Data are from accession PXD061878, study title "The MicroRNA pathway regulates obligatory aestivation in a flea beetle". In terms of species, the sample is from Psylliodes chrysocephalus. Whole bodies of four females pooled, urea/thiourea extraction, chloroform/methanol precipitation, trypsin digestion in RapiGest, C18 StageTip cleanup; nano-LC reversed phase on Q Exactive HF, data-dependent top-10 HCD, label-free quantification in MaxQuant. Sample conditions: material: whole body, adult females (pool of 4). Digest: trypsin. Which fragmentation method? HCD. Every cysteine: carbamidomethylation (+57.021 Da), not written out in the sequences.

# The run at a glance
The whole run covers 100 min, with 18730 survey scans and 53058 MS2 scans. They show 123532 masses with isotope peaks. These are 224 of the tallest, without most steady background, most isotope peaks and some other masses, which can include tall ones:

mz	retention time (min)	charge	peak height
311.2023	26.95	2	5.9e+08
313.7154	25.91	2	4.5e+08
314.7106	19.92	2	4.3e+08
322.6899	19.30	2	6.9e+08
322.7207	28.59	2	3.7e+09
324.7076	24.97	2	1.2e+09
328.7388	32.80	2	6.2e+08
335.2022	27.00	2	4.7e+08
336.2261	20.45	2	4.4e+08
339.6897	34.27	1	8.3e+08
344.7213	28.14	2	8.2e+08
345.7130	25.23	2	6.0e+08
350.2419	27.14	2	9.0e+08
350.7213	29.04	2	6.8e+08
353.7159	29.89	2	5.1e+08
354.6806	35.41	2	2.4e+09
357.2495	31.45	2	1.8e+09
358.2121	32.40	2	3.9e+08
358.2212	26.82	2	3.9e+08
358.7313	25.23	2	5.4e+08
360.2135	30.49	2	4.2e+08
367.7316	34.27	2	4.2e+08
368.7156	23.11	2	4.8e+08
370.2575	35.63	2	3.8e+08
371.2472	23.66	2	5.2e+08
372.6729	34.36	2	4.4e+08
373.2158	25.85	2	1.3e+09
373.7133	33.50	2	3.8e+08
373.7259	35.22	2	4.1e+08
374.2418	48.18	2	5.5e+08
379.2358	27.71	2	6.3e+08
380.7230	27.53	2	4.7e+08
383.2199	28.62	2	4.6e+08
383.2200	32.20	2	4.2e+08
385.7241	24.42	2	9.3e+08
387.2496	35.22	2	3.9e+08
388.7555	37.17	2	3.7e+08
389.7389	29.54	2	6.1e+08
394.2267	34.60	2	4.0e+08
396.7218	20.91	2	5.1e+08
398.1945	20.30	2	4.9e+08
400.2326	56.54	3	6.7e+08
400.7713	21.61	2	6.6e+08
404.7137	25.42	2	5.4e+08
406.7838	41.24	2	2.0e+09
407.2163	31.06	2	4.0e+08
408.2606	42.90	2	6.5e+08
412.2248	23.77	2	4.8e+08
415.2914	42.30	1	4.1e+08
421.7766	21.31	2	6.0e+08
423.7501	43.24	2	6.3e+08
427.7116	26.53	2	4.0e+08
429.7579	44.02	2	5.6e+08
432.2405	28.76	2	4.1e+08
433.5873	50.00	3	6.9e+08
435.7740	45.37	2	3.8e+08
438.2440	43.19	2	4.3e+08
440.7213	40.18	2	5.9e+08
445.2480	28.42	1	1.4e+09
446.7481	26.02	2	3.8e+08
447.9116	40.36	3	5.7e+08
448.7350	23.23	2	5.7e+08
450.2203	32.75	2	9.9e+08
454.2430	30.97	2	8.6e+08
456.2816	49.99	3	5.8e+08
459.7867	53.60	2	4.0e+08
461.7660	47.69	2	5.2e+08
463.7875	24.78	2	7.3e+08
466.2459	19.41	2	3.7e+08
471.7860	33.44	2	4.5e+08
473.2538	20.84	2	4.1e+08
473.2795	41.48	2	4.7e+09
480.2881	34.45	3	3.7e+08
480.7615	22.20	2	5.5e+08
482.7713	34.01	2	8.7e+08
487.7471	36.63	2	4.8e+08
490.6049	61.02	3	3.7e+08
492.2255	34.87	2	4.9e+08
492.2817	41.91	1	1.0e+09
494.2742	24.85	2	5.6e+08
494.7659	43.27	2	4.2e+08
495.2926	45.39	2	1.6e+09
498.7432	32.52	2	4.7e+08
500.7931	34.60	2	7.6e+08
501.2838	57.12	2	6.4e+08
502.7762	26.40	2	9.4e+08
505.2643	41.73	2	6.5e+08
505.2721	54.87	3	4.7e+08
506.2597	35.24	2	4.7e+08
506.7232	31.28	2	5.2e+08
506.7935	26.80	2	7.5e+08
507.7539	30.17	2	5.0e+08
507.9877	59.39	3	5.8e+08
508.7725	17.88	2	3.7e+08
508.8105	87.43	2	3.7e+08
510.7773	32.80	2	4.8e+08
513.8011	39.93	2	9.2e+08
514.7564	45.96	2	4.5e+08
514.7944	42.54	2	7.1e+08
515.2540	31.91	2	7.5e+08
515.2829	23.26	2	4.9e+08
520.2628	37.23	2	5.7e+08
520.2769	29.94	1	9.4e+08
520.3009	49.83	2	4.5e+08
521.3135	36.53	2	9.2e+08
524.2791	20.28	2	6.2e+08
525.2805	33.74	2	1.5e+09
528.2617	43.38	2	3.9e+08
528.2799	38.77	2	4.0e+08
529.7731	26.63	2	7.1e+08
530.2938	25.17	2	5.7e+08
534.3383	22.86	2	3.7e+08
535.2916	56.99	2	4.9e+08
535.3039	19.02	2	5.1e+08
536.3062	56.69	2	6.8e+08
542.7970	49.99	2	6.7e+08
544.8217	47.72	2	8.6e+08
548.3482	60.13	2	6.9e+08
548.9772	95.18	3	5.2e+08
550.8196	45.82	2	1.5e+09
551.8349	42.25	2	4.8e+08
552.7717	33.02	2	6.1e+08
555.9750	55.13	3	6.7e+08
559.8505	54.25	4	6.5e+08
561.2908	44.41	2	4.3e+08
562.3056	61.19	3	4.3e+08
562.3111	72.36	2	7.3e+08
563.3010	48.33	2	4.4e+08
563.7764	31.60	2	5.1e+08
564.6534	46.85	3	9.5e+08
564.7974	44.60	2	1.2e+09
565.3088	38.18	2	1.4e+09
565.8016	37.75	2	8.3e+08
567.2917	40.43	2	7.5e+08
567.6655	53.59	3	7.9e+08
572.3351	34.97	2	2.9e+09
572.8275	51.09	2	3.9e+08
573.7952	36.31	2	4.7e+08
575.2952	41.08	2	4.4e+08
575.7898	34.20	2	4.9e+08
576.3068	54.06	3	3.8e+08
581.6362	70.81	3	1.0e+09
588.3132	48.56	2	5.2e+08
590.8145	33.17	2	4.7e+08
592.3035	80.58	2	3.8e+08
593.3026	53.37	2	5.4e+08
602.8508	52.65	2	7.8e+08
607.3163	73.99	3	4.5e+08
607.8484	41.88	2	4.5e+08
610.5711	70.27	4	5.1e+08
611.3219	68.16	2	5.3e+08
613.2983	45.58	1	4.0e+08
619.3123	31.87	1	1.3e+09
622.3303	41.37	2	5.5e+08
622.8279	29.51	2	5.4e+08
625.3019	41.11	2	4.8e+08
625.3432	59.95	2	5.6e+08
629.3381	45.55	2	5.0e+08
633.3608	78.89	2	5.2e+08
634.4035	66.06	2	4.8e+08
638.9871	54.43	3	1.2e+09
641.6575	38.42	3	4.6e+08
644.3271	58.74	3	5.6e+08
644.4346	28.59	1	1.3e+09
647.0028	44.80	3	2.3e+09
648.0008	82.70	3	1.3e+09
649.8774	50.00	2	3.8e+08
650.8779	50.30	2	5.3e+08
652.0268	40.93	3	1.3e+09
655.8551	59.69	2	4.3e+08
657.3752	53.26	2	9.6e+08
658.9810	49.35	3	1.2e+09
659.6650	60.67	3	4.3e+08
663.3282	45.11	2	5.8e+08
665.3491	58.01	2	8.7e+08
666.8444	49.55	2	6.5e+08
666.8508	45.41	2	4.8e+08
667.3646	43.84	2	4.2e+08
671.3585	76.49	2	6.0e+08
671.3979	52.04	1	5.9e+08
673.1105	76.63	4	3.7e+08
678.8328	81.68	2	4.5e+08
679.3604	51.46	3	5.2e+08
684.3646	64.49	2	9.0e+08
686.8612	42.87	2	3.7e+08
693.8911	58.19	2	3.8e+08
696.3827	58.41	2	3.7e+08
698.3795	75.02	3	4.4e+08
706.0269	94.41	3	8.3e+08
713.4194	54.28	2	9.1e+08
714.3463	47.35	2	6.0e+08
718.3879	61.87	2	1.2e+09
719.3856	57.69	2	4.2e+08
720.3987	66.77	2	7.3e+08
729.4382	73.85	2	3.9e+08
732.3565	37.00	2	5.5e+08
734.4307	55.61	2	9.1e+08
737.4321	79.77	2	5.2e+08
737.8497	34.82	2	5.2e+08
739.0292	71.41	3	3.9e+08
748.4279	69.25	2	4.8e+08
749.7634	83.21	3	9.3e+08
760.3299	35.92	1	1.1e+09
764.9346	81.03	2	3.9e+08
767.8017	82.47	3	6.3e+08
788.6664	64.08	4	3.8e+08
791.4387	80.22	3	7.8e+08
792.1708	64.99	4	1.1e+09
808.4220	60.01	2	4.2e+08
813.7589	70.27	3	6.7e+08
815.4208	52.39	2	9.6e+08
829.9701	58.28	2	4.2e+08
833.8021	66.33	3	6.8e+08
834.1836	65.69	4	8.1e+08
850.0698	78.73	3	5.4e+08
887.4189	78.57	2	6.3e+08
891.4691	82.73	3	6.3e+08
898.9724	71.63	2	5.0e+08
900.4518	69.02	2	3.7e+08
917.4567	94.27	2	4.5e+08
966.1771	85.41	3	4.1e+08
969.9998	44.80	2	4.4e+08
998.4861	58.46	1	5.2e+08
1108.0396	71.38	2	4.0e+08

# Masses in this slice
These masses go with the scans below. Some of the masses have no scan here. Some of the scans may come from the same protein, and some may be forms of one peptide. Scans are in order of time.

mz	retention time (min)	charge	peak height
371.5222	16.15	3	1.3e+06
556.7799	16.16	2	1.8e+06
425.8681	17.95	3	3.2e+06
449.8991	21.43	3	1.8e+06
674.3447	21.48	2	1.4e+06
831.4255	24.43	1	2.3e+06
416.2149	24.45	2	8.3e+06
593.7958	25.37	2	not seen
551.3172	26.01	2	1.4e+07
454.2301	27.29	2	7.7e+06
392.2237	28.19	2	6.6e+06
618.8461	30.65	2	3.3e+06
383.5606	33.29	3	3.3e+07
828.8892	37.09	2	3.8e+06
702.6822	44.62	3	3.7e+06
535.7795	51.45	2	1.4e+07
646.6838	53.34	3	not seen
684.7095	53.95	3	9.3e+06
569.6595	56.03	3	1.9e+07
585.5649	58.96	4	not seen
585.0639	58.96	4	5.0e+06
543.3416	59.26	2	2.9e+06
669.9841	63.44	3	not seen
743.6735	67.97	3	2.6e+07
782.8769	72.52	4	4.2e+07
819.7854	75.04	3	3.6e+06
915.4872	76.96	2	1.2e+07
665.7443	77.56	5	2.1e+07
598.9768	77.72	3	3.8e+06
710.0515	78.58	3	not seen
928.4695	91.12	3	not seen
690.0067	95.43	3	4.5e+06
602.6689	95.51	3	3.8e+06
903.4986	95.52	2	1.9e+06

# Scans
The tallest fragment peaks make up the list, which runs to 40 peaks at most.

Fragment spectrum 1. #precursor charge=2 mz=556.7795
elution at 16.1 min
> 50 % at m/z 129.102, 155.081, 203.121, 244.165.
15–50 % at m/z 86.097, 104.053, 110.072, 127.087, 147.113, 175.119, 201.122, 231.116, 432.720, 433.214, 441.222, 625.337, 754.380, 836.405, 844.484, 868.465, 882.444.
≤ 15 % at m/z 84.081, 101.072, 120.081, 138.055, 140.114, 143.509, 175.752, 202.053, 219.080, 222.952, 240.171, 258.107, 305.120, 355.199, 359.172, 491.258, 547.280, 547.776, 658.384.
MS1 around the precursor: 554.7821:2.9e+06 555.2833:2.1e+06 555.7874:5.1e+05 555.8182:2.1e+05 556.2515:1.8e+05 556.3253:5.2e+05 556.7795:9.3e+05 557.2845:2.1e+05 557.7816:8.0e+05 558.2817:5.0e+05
Proposed peptide: MVQEALHER
P(correct): 99%
Protein: Glycerol-3-phosphate dehydrogenase (PSYICH_LOCUS5953, A0A9P0CNW8)
Annotation: y1 (175.119) | y3 (441.222) | y5 (625.337) | y6 (754.380) | y7 (882.444) | y8++ (491.258) | b2 (231.116) | b3 (359.172) | y7-H2O++ (432.720) | y7-NH3++ (433.214) | a2 (203.121) | precursor-H2O++ (547.776) | int. QE (258.107) | imm(L/I) (86.097) | imm(Q) (101.072) | imm(M) (104.053) | imm(H) (110.072)

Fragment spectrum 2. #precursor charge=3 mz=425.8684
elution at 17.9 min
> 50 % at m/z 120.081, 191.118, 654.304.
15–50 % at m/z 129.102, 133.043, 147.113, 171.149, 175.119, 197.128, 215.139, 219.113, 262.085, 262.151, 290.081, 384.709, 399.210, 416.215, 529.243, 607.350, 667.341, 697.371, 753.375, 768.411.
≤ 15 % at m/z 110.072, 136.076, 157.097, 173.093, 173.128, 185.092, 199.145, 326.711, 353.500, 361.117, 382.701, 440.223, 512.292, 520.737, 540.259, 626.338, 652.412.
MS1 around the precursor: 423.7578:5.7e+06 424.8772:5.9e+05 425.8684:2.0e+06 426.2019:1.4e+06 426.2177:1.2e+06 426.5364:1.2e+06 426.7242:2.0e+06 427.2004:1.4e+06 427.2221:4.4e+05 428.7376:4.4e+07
Proposed peptide: AFCEAANLHSR
P(correct): 99%
Protein: Alpha-soluble NSF attachment protein (PSYICH_LOCUS4331, A0A9P0CQM7)
Annotation: y1 (175.119) | y2 (262.151) | y3 (399.210) | y4 (512.292) | y5 (626.338) | y6 (697.371) | y7 (768.411) | y7++ (384.709) | y9++ (529.243) | b2 (219.113) | y8-H2O++ (440.223) | y9-NH3++ (520.737) | a2 (191.118) | int. CE-CO (262.085) | int. CE (290.081) | int. CEA (361.117) | imm(H) (110.072) | imm(F) (120.081) | imm(C(cam)) (133.043)

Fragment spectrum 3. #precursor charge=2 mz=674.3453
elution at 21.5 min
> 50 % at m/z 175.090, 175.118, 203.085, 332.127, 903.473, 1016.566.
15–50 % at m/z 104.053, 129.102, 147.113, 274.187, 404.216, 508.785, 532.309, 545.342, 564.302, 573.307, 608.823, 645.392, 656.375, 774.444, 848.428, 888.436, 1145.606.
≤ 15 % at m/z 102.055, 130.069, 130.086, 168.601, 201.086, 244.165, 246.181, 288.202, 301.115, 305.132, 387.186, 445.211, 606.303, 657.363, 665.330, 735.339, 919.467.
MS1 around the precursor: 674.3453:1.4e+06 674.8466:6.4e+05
Proposed peptide: MAELEEIKQEK
P(correct): 99%
Protein: Glycerol-3-phosphate dehydrogenase (PSYICH_LOCUS5953, A0A9P0CNW8)
Annotation: y1 (147.113) | y3 (404.216) | y4 (532.309) | y5 (645.392) | y6 (774.444) | y7 (903.473) | y8 (1016.566) | y8++ (508.785) | y9 (1145.606) | y9++ (573.307) | y10++ (608.823) | b2 (203.085) | b3 (332.127) | b4 (445.211) | y1-H2O (129.102) | y1-NH3 (130.086) | y3-NH3 (387.186) | y9-H2O++ (564.302) | a2 (175.090) | int. AE (201.086) | imm(E) (102.055) | imm(M) (104.053)
Probable second peptide in the scan: GENQAIEYNGPR/2 at m/z 674.32, with y1 (175.118) | b3 (301.115) | y5 (606.303) | y6 (735.339) | y7 (848.428) | y8 (919.467)

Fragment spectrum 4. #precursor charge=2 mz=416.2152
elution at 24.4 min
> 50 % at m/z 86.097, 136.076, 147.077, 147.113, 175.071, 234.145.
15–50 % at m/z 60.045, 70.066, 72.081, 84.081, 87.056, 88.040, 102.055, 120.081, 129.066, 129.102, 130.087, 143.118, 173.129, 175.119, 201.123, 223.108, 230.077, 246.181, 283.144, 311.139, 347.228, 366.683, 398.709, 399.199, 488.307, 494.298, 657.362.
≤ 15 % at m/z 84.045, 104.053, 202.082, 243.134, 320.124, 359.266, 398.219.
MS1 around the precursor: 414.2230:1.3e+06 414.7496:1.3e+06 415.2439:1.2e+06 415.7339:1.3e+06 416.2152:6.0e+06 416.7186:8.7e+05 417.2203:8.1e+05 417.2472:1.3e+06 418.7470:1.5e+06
Proposed peptide: SSYFLSK
P(correct): 99%
Protein: Glycerol-3-phosphate dehydrogenase (PSYICH_LOCUS5953, A0A9P0CNW8)
Annotation: y1 (147.113) | y2 (234.145) | y3 (347.228) | y4 (494.298) | y5 (657.362) | b2 (175.071) | y1-H2O (129.102) | y1-NH3 (130.087) | b3-H2O (320.124) | a1 (60.045) | a2 (147.077) | int. LS-CO (173.129) | int. LS (201.123) | int. YF-CO (283.144) | int. YF (311.139) | imm(K-NH3) (84.081) | imm(L/I) (86.097) | imm(F) (120.081) | imm(Y) (136.076)

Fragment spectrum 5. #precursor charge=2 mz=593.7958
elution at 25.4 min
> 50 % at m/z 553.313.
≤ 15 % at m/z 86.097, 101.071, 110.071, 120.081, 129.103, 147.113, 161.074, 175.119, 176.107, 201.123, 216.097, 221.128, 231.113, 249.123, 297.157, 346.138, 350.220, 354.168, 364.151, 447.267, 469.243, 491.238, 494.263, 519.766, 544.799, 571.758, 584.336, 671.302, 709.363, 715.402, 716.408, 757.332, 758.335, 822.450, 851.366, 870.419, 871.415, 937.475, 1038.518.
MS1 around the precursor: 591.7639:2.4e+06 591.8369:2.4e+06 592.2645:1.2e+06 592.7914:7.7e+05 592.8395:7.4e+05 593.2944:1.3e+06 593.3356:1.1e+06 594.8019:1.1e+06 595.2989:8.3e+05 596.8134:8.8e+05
Proposed peptide: FTDIDFSGKR picked at isotope +1
P(correct): 85%
Protein: NADH-ubiquinone oxidoreductase 75 kDa subunit, mitochondrial (PSYICH_LOCUS8781, A0A9P0D0V9)
Annotation: y1 (175.119) | y4 (447.267) | y6 (709.363) | y7 (822.450) | y8 (937.475) | y8++ (469.243) | y9 (1038.518) | y9++ (519.766) | b2 (249.123) | b3 (364.151) | b2-H2O (231.113) | b3-H2O (346.138) | a2 (221.128) | imm(L/I) (86.097) | imm(F) (120.081)

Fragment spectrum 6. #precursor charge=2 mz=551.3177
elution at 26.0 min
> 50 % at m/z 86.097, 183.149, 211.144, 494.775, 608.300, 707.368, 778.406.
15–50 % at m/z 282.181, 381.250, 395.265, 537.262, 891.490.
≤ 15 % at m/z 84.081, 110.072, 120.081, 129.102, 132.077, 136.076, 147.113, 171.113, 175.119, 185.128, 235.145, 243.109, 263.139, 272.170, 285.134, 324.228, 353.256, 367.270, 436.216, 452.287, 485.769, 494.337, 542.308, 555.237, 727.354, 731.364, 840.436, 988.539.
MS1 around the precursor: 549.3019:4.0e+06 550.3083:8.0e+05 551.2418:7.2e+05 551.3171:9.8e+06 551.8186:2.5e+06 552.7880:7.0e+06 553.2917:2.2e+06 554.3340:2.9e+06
Proposed peptide: IPIAVATSSSR
P(correct): 99%
Protein: pseudouridine 5'-phosphatase (PSYICH_LOCUS3958, A0A9P0G553)
Annotation: y1 (175.119) | y4 (436.216) | y5 (537.262) | y6 (608.300) | y7 (707.368) | y8 (778.406) | y9 (891.490) | y10 (988.539) | y10++ (494.775) | b2 (211.144) | b3 (324.228) | b4 (395.265) | b5 (494.337) | y10-H2O++ (485.769) | a2 (183.149) | a4 (367.270) | precursor-H2O++ (542.308) | int. AV (171.113) | int. IA (185.128) | int. PIA (282.181) | int. PIAV (381.250) | int. PIAVA (452.287) | imm(L/I) (86.097)

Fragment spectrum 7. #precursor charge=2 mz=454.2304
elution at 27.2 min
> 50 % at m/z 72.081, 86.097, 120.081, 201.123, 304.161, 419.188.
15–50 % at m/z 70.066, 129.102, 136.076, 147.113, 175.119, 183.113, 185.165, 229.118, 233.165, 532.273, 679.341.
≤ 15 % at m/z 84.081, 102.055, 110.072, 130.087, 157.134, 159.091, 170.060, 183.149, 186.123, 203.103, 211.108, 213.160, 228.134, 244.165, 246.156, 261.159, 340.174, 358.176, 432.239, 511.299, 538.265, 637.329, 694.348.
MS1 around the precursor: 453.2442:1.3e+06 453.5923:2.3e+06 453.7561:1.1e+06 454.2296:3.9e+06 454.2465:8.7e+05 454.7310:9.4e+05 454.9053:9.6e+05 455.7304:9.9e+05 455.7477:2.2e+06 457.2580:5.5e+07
Proposed peptide: EVFLDER
P(correct): 99%
Protein: TraB domain-containing protein (PSYICH_LOCUS5698, A0A9P0CMU8)
Annotation: y1 (175.119) | y2 (304.161) | y3 (419.188) | y4 (532.273) | y5 (679.341) | y5++ (340.174) | b2 (229.118) | b2-H2O (211.108) | b3-H2O (358.176) | a1 (102.055) | a2 (201.123) | int. FL-CO (233.165) | int. FL (261.159) | imm(V) (72.081) | imm(L/I) (86.097) | imm(F) (120.081)

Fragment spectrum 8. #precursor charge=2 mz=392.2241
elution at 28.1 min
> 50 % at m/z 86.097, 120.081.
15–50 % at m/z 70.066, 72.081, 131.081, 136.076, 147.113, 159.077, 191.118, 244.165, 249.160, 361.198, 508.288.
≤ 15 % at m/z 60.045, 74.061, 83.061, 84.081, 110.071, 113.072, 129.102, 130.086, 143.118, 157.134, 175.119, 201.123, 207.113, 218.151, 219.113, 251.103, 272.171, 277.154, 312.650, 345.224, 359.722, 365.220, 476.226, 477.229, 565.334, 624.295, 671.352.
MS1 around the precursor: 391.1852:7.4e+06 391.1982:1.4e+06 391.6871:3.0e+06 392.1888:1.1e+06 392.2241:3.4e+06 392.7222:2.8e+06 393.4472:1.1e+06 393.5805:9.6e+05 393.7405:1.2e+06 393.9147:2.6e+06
Proposed peptide: FATVFAK
P(correct): 95%
Protein: Vitellogenin domain-containing protein (PSYICH_LOCUS4632, A0A9P0G871)
Annotation: y1 (147.113) | y2 (218.151) | y3 (365.220) | y5 (565.334) | b2 (219.113) | y1-H2O (129.102) | y1-NH3 (130.086) | y2-NH3 (201.123) | a2 (191.118) | imm(V) (72.081) | imm(T) (74.061) | imm(K-NH3) (84.081) | imm(F) (120.081)

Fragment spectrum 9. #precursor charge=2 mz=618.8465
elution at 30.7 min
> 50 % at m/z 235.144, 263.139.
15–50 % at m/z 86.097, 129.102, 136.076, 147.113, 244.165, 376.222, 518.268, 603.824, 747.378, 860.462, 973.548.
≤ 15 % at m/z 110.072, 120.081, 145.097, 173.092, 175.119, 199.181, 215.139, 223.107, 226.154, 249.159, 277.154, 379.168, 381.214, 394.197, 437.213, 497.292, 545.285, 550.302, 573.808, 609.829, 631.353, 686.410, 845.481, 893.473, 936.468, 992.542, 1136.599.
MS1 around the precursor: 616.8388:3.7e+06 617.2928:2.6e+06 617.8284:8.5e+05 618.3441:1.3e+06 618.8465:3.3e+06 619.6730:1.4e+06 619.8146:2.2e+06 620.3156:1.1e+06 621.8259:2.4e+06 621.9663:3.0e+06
Proposed peptide: VYLIGTAHFSK picked at isotope +1
P(correct): 99%
Protein: TraB domain-containing protein (PSYICH_LOCUS5698, A0A9P0CMU8)
Annotation: y1 (147.113) | y3 (381.214) | y4 (518.268) | y7 (747.378) | y8 (860.462) | y9 (973.548) | y10 (1136.599) | b2 (263.139) | b3 (376.222) | b10++ (545.285) | y1-H2O (129.102) | a2 (235.144) | precursor-NH3++ (609.829) | int. TA-CO (145.097) | int. TA (173.092) | int. YL-CO (249.159) | int. YL (277.154) | imm(L/I) (86.097) | imm(H) (110.072) | imm(F) (120.081) | imm(Y) (136.076)

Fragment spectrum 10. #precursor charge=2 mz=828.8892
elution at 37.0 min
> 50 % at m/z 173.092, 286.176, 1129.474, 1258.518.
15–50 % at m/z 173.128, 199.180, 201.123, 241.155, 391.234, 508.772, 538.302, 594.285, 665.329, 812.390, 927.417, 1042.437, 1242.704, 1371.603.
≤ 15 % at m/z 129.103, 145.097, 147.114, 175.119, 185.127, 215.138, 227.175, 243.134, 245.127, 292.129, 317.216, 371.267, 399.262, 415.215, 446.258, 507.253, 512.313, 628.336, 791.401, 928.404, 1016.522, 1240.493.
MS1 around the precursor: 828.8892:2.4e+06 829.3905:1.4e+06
Proposed peptide: TALIESDDFASGTSSR
P(correct): 99%
Protein: Glycerol-3-phosphate dehydrogenase (PSYICH_LOCUS5953, A0A9P0CNW8)
Annotation: y1 (175.119) | y5 (507.253) | y6 (594.285) | y8 (812.390) | y9 (927.417) | y10 (1042.437) | y11 (1129.474) | y12 (1258.518) | y13 (1371.603) | b2 (173.092) | b3 (286.176) | b4 (399.262) | y2-NH3 (245.127) | a2 (145.097) | a4 (371.267) | int. AL (185.127) | int. LI-CO (199.180) | int. IE-CO (215.138) | int. LI (227.175) | int. IE (243.134)

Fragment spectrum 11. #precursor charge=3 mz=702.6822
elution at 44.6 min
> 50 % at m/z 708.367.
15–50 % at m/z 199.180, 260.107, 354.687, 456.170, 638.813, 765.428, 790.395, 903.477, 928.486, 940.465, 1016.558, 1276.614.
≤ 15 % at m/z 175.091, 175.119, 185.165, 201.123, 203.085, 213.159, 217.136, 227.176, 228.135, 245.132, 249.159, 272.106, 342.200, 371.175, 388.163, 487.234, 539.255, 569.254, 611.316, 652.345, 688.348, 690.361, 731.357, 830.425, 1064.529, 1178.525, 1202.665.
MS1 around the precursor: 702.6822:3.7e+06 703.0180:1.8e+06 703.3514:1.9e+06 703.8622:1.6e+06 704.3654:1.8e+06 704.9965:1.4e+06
Proposed peptide: AGMQVIMVPDENIPPEHTK
P(correct): 90%
Protein: pseudouridine 5'-phosphatase (PSYICH_LOCUS3958, A0A9P0G553)
Annotation: y5 (611.316) | y6 (708.367) | y6++ (354.687) | y9 (1064.529) | y11 (1276.614) | y11++ (638.813) | y12++ (688.348) | b3 (260.107) | b4 (388.163) | b5 (487.234) | b7 (731.357) | b8 (830.425) | y6-H2O (690.361) | int. PDEN (456.170) | int. PDENI (569.254)
Probable second peptide in the scan: MASVLLNDTEIAK/2 at m/z 702.88, with b2 (203.085) | y7 (790.395) | y8 (903.477) | y9 (1016.558) | y11 (1202.665)

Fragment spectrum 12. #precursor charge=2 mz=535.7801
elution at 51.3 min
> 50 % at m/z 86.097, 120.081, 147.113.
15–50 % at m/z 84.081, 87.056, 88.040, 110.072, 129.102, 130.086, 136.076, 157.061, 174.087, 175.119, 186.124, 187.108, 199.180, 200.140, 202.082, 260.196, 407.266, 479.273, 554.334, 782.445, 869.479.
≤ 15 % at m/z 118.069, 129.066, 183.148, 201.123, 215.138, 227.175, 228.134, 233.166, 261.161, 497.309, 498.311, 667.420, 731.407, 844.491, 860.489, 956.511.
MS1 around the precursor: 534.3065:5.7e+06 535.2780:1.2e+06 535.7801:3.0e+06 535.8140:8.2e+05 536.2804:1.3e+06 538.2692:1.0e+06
Proposed peptide: NSSDIFFLK
P(correct): 99%
Protein: Uncharacterized protein (PSYICH_LOCUS3910, A0A9P0CI90)
Annotation: y1 (147.113) | y2 (260.196) | y3 (407.266) | y4 (554.334) | y5 (667.420) | y6 (782.445) | y7 (869.479) | y8 (956.511) | b2 (202.082) | y1-H2O (129.102) | y1-NH3 (130.086) | a1 (87.056) | a2 (174.087) | int. IF-CO (233.166) | int. IF (261.161) | imm(K-NH3) (84.081) | imm(L/I) (86.097) | imm(D) (88.040) | imm(F) (120.081)

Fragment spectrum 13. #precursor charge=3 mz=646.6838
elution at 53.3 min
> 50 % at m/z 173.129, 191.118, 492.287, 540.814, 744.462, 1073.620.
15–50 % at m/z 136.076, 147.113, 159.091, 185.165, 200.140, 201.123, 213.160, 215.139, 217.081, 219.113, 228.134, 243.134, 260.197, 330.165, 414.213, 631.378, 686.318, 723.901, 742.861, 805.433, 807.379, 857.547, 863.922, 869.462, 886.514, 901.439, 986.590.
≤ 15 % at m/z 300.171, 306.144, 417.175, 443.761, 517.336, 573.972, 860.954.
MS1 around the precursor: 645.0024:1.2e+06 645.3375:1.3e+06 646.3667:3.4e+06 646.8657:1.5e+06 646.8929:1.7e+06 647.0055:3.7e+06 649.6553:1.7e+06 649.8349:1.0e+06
Proposed peptide: SLQYFRPNTDITLELK
P(correct): 90%
Protein: Major facilitator superfamily (MFS) profile domain-containing protein (PSYICH_LOCUS3969, A0A9P0CPB3)
Annotation: y1 (147.113) | y2 (260.197) | y12++ (723.901) | y13++ (805.433) | y14++ (869.462) | b2 (201.123) | y14-NH3++ (860.954) | a2 (173.129) | int. TDI (330.165) | imm(Y) (136.076)
Probable second peptide in the scan: AFSELINGTVLK/2 at m/z 646.37, with b2 (219.113) | b3 (306.144) | y5 (517.336) | y6 (631.378) | y7 (744.462) | y8 (857.547) | y9 (986.590) | y10 (1073.620)

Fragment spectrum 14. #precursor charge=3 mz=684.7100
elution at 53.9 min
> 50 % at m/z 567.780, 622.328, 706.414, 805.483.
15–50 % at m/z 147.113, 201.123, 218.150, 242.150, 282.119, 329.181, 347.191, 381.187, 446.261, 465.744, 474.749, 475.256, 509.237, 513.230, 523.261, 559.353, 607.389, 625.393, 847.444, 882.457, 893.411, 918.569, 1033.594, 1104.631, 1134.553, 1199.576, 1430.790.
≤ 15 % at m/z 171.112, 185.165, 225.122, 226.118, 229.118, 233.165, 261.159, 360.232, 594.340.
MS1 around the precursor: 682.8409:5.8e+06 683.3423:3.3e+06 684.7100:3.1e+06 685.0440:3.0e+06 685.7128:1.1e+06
Proposed peptide: LQGSHVPQTADIVFIVEAK
P(correct): 99%
Protein: Vitellogenin domain-containing protein (PSYICH_LOCUS4632, A0A9P0G871)
Annotation: y1 (147.113) | y2 (218.150) | y3 (347.191) | y4 (446.261) | y6 (706.414) | y7 (805.483) | y8 (918.569) | y9 (1033.594) | y10 (1104.631) | y13 (1430.790) | b2 (242.150) | b5 (523.261) | b6 (622.328) | b8 (847.444) | b9++ (474.749) | b11 (1134.553) | b11++ (567.780) | y2-NH3 (201.123) | y3-H2O (329.181) | y11-H2O++ (594.340) | b2-NH3 (225.122) | b9-H2O++ (465.744) | int. PQ (226.118) | int. DI (229.118) | int. FI-CO (233.165) | int. FI (261.159) | int. GSH (282.119) | int. IVF (360.232) | int. GSHV (381.187) | int. DIVF (475.256) | int. PQTAD (513.230)

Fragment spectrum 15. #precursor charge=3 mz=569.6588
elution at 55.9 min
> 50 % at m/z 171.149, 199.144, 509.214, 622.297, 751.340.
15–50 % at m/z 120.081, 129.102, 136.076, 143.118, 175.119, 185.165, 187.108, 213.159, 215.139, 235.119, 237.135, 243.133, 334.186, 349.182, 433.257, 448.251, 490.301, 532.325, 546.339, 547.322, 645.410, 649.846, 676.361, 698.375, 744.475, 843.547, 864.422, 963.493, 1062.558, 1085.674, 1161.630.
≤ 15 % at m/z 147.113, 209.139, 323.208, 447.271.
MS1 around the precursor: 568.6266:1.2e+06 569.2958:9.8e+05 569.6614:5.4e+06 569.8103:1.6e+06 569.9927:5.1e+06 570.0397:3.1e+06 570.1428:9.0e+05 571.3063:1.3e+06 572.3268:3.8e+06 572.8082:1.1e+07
Proposed peptide: VVLPHVVVLELCSSR
P(correct): 99%
Protein: TraB domain-containing protein (PSYICH_LOCUS5698, A0A9P0CMU8)
Annotation: y1 (175.119) | y3 (349.182) | y4 (509.214) | y5 (622.297) | y6 (751.340) | y7 (864.422) | y8 (963.493) | y9 (1062.558) | y10 (1161.630) | y11++ (649.846) | y12++ (698.375) | b2 (199.144) | b5 (546.339) | b6 (645.410) | b6++ (323.208) | b7 (744.475) | b8 (843.547) | b10 (1085.674) | a2 (171.149) | int. VL-CO (185.165) | int. HV-CO (209.139) | int. VL (213.159) | int. LE-CO (215.139) | int. PH (235.119) | int. HV (237.135) | int. LE (243.133) | int. PHV (334.186) | int. PHVV (433.257) | int. VLPH (447.271) | int. PHVVV (532.325)

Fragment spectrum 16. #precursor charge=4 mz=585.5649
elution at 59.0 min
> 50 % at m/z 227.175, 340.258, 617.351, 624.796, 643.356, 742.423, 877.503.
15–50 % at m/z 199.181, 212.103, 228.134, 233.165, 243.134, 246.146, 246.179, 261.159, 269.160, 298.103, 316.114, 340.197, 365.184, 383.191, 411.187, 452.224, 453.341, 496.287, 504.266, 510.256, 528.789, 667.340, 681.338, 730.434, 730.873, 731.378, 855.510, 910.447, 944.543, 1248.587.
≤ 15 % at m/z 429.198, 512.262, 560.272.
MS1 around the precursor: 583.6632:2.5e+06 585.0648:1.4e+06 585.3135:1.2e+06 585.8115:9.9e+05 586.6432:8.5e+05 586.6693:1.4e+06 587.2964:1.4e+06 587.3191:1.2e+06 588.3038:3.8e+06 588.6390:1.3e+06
Proposed peptide: VTHNPKPTEDEIVFILEEVK picked at isotope +2
P(correct): 90%
Protein: Glycerol-3-phosphate dehydrogenase (PSYICH_LOCUS5953, A0A9P0CNW8)
Annotation: y2 (246.179) | y4 (504.266) | y5 (617.351) | y6 (730.434) | y7 (877.503) | b4 (452.224) | b10++ (560.272) | b11 (1248.587) | b11++ (624.796) | b12++ (681.338) | b13++ (730.873) | int. NPK (340.197) | b13++ isotope (731.378)

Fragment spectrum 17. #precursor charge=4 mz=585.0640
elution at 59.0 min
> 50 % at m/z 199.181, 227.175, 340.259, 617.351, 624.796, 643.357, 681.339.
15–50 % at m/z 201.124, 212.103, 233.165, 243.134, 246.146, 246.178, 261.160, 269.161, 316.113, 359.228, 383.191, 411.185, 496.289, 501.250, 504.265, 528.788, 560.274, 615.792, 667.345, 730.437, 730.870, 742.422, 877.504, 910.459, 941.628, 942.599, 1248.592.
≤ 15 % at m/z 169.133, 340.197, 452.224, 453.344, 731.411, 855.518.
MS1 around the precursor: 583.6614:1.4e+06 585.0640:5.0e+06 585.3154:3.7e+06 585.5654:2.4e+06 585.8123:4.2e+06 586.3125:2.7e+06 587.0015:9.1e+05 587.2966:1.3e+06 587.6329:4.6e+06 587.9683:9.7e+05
Proposed peptide: VTHNPKPTEDEIVFILEEVK
P(correct): 99%
Protein: Glycerol-3-phosphate dehydrogenase (PSYICH_LOCUS5953, A0A9P0CNW8)
Annotation: y2 (246.178) | y4 (504.265) | y5 (617.351) | y6 (730.437) | y7 (877.504) | b2 (201.124) | b4 (452.224) | b10++ (560.274) | b11 (1248.592) | b11++ (624.796) | b12++ (681.339) | b13++ (730.870) | b11-H2O++ (615.792) | int. NPK (340.197)

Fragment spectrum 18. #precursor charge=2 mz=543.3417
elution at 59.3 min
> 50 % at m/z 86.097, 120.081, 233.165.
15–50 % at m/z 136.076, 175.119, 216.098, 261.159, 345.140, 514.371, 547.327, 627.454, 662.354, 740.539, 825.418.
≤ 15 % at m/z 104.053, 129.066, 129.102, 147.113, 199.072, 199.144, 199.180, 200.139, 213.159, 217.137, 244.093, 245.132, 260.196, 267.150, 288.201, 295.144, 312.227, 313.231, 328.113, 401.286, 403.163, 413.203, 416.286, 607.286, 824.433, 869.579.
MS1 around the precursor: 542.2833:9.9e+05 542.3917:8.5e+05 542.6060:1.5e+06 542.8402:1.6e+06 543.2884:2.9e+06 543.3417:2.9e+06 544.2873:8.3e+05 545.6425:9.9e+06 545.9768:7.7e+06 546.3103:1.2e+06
Proposed peptide: TNELILILR picked at isotope +1
P(correct): 99%
Protein: Vitellogenin domain-containing protein (PSYICH_LOCUS4632, A0A9P0G871)
Annotation: y1 (175.119) | y2 (288.201) | y3 (401.286) | y4 (514.371) | y5 (627.454) | y6 (740.539) | y7 (869.579) | b2 (216.098) | b3 (345.140) | b2-NH3 (199.072) | b3-NH3 (328.113) | imm(L/I) (86.097)

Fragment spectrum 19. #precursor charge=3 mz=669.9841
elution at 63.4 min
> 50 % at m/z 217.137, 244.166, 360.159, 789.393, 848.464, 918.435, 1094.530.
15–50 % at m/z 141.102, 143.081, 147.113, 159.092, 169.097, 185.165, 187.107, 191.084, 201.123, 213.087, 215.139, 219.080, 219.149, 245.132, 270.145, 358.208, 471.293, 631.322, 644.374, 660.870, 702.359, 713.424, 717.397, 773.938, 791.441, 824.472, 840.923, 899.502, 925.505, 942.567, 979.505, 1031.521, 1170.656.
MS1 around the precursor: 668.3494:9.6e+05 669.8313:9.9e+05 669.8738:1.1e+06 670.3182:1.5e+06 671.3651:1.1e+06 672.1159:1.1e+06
Proposed peptide: SMASETIDAAIESACLNPK
P(correct): 99%
Protein: Glycerol-3-phosphate dehydrogenase (PSYICH_LOCUS5953, A0A9P0CNW8)
Annotation: y1 (147.113) | y2 (244.166) | y3 (358.208) | y4 (471.293) | y5 (631.322) | y6 (702.359) | y7 (789.393) | y8 (918.435) | y9 (1031.521) | b2 (219.080) | a2 (191.084)

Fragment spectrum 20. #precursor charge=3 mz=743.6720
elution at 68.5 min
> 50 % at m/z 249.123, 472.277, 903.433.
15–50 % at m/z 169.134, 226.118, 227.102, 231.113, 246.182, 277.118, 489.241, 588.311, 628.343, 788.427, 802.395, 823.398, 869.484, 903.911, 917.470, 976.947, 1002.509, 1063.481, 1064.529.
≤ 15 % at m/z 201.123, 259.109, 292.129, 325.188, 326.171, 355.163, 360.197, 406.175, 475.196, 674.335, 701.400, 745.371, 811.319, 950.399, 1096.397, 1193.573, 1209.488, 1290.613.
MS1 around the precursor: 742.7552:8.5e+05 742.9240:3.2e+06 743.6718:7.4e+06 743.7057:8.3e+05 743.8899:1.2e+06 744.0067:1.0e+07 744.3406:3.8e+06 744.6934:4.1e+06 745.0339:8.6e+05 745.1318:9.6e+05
Proposed peptide: EFFCMFDHIVTGASDPEVK
P(correct): 99%
Protein: pseudouridine 5'-phosphatase (PSYICH_LOCUS3958, A0A9P0G553)
Annotation: y2 (246.182) | y4 (472.277) | y6 (674.335) | y7 (745.371) | y8 (802.395) | y9 (903.433) | y10 (1002.509) | y15++ (823.398) | y17++ (976.947) | b2 (277.118) | b2-H2O (259.109) | b3-H2O (406.175) | b8-H2O (1096.397) | b9-H2O (1209.488) | a2 (249.123) | int. VT (201.123) | int. PE (227.102) | int. PEV (326.171)

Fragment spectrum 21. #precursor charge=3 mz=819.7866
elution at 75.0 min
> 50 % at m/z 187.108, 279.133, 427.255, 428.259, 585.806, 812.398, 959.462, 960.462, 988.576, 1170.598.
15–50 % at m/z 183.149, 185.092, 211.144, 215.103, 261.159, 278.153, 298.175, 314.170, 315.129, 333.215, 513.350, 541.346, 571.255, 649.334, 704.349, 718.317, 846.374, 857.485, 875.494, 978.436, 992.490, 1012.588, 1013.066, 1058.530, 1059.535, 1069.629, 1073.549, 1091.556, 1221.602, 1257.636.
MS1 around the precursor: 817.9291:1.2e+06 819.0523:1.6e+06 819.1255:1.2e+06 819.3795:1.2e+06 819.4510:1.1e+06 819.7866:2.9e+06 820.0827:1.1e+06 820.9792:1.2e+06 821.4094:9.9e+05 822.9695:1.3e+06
Proposed peptide: KLVEIYELPLSPSEYYSLALK picked at isotope +2
P(correct): 90%
Protein: pseudouridine 5'-phosphatase (PSYICH_LOCUS3958, A0A9P0G553)
Annotation: y7 (857.485) | y9 (1073.549) | y10 (1170.598) | y10++ (585.806) | y11 (1257.636) | b7 (875.494) | b8 (988.576) | int. PLS (298.175)

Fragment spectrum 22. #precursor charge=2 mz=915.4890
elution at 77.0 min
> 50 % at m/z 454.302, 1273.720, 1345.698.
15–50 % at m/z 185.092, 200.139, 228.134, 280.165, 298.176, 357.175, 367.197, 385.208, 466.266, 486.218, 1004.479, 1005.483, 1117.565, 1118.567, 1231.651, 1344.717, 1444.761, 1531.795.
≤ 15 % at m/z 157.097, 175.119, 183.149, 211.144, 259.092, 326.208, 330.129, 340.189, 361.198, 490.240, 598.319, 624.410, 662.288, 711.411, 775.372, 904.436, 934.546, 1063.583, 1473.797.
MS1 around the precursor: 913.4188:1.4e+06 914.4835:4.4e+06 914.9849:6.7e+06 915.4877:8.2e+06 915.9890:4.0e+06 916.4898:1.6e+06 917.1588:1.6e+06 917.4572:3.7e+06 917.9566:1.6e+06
Proposed peptide: NLEEAPIEYFGLPPLK
P(correct): 99%
Protein: pseudouridine 5'-phosphatase (PSYICH_LOCUS3958, A0A9P0G553)
Annotation: y4 (454.302) | y6 (624.410) | y8 (934.546) | y9 (1063.583) | y11 (1273.720) | y13 (1473.797) | b2 (228.134) | b3 (357.175) | b4 (486.218) | a2 (200.139) | int. EEA (330.129) | int. PIE (340.189)

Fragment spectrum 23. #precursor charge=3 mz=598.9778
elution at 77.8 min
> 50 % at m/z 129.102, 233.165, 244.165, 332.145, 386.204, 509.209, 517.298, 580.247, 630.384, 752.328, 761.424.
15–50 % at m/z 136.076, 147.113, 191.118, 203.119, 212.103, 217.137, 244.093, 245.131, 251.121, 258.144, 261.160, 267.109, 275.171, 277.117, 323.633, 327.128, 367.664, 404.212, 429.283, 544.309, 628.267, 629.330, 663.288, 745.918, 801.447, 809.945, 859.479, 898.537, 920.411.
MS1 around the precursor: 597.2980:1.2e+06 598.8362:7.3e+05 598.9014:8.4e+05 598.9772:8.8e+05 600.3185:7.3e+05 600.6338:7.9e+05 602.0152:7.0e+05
Proposed peptide: FIFEPNDGLMLLEQK picked at isotope +1
P(correct): 99%
Protein: Vitellogenin domain-containing protein (PSYICH_LOCUS4632, A0A9P0G871)
Annotation: y1 (147.113) | y2 (275.171) | y3 (404.212) | y4 (517.298) | y5 (630.384) | y6 (761.424) | y11++ (629.330) | b2 (261.160) | b8 (920.411) | y1-H2O (129.102) | y2-NH3 (258.144) | y3-H2O (386.204) | a2 (233.165) | int. PND (327.128)

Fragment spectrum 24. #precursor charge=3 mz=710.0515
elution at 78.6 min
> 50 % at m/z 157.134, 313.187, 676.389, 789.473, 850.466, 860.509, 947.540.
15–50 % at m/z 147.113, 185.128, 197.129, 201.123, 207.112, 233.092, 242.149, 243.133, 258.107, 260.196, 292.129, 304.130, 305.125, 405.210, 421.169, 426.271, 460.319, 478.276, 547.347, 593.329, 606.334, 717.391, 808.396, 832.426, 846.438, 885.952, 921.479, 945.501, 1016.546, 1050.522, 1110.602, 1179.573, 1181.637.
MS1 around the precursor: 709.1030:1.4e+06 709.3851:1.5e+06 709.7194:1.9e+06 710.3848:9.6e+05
Proposed peptide: AIQIYQEVAYSALESSLLK picked at isotope +2
P(correct): 99%
Protein: Alpha-soluble NSF attachment protein (PSYICH_LOCUS4331, A0A9P0CQM7)
Annotation: y1 (147.113) | y2 (260.196) | y4 (460.319) | y5 (547.347) | y6 (676.389) | y7 (789.473) | y8 (860.509) | y9 (947.540) | y10 (1110.602) | y11 (1181.637) | b2 (185.128) | b3 (313.187) | b4 (426.271) | b6 (717.391) | b7 (846.438) | b8 (945.501) | b9 (1016.546) | a2 (157.134) | int. SL (201.123) | int. IQ (242.149) | int. LE (243.133) | int. QE (258.107) | int. YQ (292.129) | int. QIY (405.210) | int. YQE (421.169)

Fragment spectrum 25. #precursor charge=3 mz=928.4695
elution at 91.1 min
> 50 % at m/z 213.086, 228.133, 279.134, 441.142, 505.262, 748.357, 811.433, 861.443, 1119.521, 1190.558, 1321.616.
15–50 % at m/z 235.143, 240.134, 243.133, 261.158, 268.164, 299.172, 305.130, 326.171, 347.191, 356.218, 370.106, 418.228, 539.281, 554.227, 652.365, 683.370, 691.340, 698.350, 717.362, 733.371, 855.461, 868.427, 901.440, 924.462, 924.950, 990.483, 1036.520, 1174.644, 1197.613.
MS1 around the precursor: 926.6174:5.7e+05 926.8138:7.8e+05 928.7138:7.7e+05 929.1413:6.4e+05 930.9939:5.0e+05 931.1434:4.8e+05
Proposed peptide: VQAAQEALPDIVNIMAEELGWSAAEK
P(correct): 99%
Protein: Glycerol-3-phosphate dehydrogenase (PSYICH_LOCUS5953, A0A9P0CNW8)
Annotation: y3 (347.191) | y4 (418.228) | y5 (505.262) | y6 (691.340) | y7 (748.357) | y8 (861.443) | y9 (990.483) | y10 (1119.521) | y11 (1190.558) | y12 (1321.616) | b2 (228.133) | b3 (299.172) | b7 (698.350) | b8 (811.433) | int. PD (213.086) | int. EL (243.133) | int. LPD (326.171) | int. PDIVN (539.281) | int. PDIVNI (652.365)

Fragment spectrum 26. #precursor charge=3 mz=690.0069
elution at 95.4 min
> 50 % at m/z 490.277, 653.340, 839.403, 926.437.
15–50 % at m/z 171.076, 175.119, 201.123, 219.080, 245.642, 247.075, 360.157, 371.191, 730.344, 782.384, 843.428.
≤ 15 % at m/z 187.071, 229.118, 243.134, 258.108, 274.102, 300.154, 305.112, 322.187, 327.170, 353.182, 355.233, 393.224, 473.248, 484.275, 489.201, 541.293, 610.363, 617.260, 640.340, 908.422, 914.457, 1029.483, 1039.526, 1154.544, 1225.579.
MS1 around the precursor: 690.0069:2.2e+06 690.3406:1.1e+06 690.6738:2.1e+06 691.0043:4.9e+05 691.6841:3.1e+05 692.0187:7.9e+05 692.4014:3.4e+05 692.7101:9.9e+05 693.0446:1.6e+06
Proposed peptide: DMLEQLLADLSGEYPAFR
P(correct): 99%
Protein: TraB domain-containing protein (PSYICH_LOCUS5698, A0A9P0CMU8)
Annotation: y1 (175.119) | y2 (322.187) | y3 (393.224) | y4 (490.277) | y4++ (245.642) | y5 (653.340) | y5++ (327.170) | y6 (782.384) | y7 (839.403) | y8 (926.437) | y9 (1039.526) | y10 (1154.544) | y11 (1225.579) | b2 (247.075) | b3 (360.157) | b4 (489.201) | b5 (617.260) | b6 (730.344) | b7 (843.428) | b8 (914.457) | b9 (1029.483) | y4-NH3 (473.248) | y8-H2O (908.422) | a2 (219.080) | int. AD (187.071) | int. LS (201.123) | int. DL (229.118) | int. LE (243.134) | int. EQ (258.108) | int. SGE (274.102) | int. LAD (300.154) | int. LEQ-H2O (353.182) | int. QLL (355.233) | int. LEQ (371.191) | int. LEQL (484.275)

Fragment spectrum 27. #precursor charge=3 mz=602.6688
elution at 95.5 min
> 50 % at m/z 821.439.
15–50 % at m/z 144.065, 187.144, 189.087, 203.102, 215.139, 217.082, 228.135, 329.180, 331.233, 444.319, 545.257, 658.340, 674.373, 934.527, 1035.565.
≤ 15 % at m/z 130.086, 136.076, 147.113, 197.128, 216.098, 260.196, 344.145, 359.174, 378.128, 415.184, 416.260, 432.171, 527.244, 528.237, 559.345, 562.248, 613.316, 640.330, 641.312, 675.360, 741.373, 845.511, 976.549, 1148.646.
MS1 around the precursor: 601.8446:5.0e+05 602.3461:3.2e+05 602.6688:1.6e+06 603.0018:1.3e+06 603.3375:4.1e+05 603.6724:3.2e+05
Proposed peptide: DTTNLLITLFDDLAIK
P(correct): 99%
Protein: Vitellogenin domain-containing protein (PSYICH_LOCUS4632, A0A9P0G871)
Annotation: y1 (147.113) | y2 (260.196) | y3 (331.233) | y4 (444.319) | y5 (559.345) | y6 (674.373) | y7 (821.439) | y8 (934.527) | y9 (1035.565) | y10 (1148.646) | b2 (217.082) | b4 (432.171) | b5 (545.257) | b6 (658.340) | y1-NH3 (130.086) | y6-NH3++ (329.180) | b5-H2O (527.244) | b6-H2O (640.330) | b6-NH3 (641.312) | a2 (189.087) | int. IT-CO (187.144) | int. IT-H2O (197.128) | int. TT (203.102) | int. IT (215.139) | int. TN (216.098) | int. NL (228.135) | int. DDL (344.145) | int. FDD (378.128) | int. DDLA (415.184)

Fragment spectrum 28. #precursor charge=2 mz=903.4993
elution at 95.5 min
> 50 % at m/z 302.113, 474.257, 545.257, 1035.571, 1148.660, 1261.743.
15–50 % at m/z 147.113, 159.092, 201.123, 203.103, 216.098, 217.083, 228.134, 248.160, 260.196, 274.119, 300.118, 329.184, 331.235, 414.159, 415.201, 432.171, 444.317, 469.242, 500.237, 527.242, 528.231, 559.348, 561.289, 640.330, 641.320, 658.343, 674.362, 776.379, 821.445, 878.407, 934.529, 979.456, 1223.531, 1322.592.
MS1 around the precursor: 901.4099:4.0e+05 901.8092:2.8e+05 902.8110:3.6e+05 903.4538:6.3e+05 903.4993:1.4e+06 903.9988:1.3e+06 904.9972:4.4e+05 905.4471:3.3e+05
The same neutral mass as scan 27, in a different charge state and at about the same time. Shared peaks include that scan's y2, y3, y4, y5, y7, y8, y9 and y10.
Proposed peptide: DTTNLLITLFDDLAIK
P(correct): 99%
Protein: Vitellogenin domain-containing protein (PSYICH_LOCUS4632, A0A9P0G871)
Annotation: y1 (147.113) | y2 (260.196) | y3 (331.235) | y4 (444.317) | y5 (559.348) | y7 (821.445) | y8 (934.529) | y9 (1035.571) | y10 (1148.660) | y11 (1261.743) | b2 (217.083) | b4 (432.171) | b5 (545.257) | b6 (658.343) | b3-H2O (300.118) | b4-H2O (414.159) | b5-H2O (527.242) | b5-NH3 (528.231) | b6-H2O (640.330) | b6-NH3 (641.320) | int. TT (203.103) | int. TN (216.098) | int. NL (228.134) | int. TNL (329.184)

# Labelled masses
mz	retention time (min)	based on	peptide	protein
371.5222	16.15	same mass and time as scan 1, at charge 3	MVQEALHER	Glycerol-3-phosphate dehydrogenase (A0A9P0CNW8)
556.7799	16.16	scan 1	MVQEALHER	Glycerol-3-phosphate dehydrogenase (A0A9P0CNW8)
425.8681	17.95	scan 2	AFCEAANLHSR	Alpha-soluble NSF attachment protein (A0A9P0CQM7)
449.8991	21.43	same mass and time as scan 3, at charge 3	MAELEEIKQEK	Glycerol-3-phosphate dehydrogenase (A0A9P0CNW8)
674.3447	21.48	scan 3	MAELEEIKQEK	Glycerol-3-phosphate dehydrogenase (A0A9P0CNW8)
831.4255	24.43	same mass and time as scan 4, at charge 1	SSYFLSK	Glycerol-3-phosphate dehydrogenase (A0A9P0CNW8)
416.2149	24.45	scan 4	SSYFLSK	Glycerol-3-phosphate dehydrogenase (A0A9P0CNW8)
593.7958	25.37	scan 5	FTDIDFSGKR picked at isotope +1	NADH-ubiquinone oxidoreductase 75 kDa subunit, mitochondrial (A0A9P0D0V9)
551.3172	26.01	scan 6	IPIAVATSSSR	pseudouridine 5'-phosphatase (A0A9P0G553)
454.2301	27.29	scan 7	EVFLDER	TraB domain-containing protein (A0A9P0CMU8)
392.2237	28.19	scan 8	FATVFAK	Vitellogenin domain-containing protein (A0A9P0G871)
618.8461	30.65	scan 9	VYLIGTAHFSK picked at isotope +1	TraB domain-containing protein (A0A9P0CMU8)
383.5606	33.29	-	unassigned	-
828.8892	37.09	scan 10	TALIESDDFASGTSSR	Glycerol-3-phosphate dehydrogenase (A0A9P0CNW8)
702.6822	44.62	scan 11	AGMQVIMVPDENIPPEHTK	pseudouridine 5'-phosphatase (A0A9P0G553)
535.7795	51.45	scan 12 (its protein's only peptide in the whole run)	NSSDIFFLK	Uncharacterized protein (A0A9P0CI90) (rests on one peptide)
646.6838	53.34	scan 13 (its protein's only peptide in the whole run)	SLQYFRPNTDITLELK	Major facilitator superfamily (MFS) profile domain-containing protein (A0A9P0CPB3) (rests on one peptide)
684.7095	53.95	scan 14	LQGSHVPQTADIVFIVEAK	Vitellogenin domain-containing protein (A0A9P0G871)
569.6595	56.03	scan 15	VVLPHVVVLELCSSR	TraB domain-containing protein (A0A9P0CMU8)
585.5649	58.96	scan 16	VTHNPKPTEDEIVFILEEVK picked at isotope +2	Glycerol-3-phosphate dehydrogenase (A0A9P0CNW8)
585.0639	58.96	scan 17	VTHNPKPTEDEIVFILEEVK	Glycerol-3-phosphate dehydrogenase (A0A9P0CNW8)
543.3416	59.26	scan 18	TNELILILR picked at isotope +1	Vitellogenin domain-containing protein (A0A9P0G871)
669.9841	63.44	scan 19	SMASETIDAAIESACLNPK	Glycerol-3-phosphate dehydrogenase (A0A9P0CNW8)
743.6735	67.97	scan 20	EFFCMFDHIVTGASDPEVK	pseudouridine 5'-phosphatase (A0A9P0G553)
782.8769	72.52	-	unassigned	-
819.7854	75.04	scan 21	KLVEIYELPLSPSEYYSLALK picked at isotope +2	pseudouridine 5'-phosphatase (A0A9P0G553)
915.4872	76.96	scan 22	NLEEAPIEYFGLPPLK	pseudouridine 5'-phosphatase (A0A9P0G553)
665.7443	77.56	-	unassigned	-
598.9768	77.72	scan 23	FIFEPNDGLMLLEQK picked at isotope +1	Vitellogenin domain-containing protein (A0A9P0G871)
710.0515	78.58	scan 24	AIQIYQEVAYSALESSLLK picked at isotope +2	Alpha-soluble NSF attachment protein (A0A9P0CQM7)
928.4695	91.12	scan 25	VQAAQEALPDIVNIMAEELGWSAAEK	Glycerol-3-phosphate dehydrogenase (A0A9P0CNW8)
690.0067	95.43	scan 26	DMLEQLLADLSGEYPAFR	TraB domain-containing protein (A0A9P0CMU8)
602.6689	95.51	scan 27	DTTNLLITLFDDLAIK	Vitellogenin domain-containing protein (A0A9P0G871)
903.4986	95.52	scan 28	DTTNLLITLFDDLAIK	Vitellogenin domain-containing protein (A0A9P0G871)

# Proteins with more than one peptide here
- Scans 1, 3, 4, 10, 16, 17, 19 and 25: 7 peptides of Glycerol-3-phosphate dehydrogenase (PSYICH_LOCUS5953, A0A9P0CNW8). These scans cover residues 92-107, 133-141, 188-194, 356-375, 437-455, 560-585 and 701-711 of its 727 residues.
- Scans 2 and 24: 2 peptides of Alpha-soluble NSF attachment protein (PSYICH_LOCUS4331, A0A9P0CQM7). These scans cover residues 61-71 and 178-196 of its 291 residues.
- Scans 6, 11, 20, 21 and 22: 5 peptides of pseudouridine 5'-phosphatase (PSYICH_LOCUS3958, A0A9P0G553). These scans cover residues 63-83, 110-120, 132-150, 191-209 and 217-232 of its 234 residues.
- Scans 7, 9, 15 and 26: 4 peptides of TraB domain-containing protein (PSYICH_LOCUS5698, A0A9P0CMU8). These scans cover residues 75-85, 97-111 and 235-259 of its 380 residues.
- Scans 8, 14, 18, 23, 27 and 28: 5 peptides of Vitellogenin domain-containing protein (PSYICH_LOCUS4632, A0A9P0G871). These scans cover residues 3246-3261, 3536-3550, 3658-3666, 3880-3898 and 4111-4117 of its 4177 residues.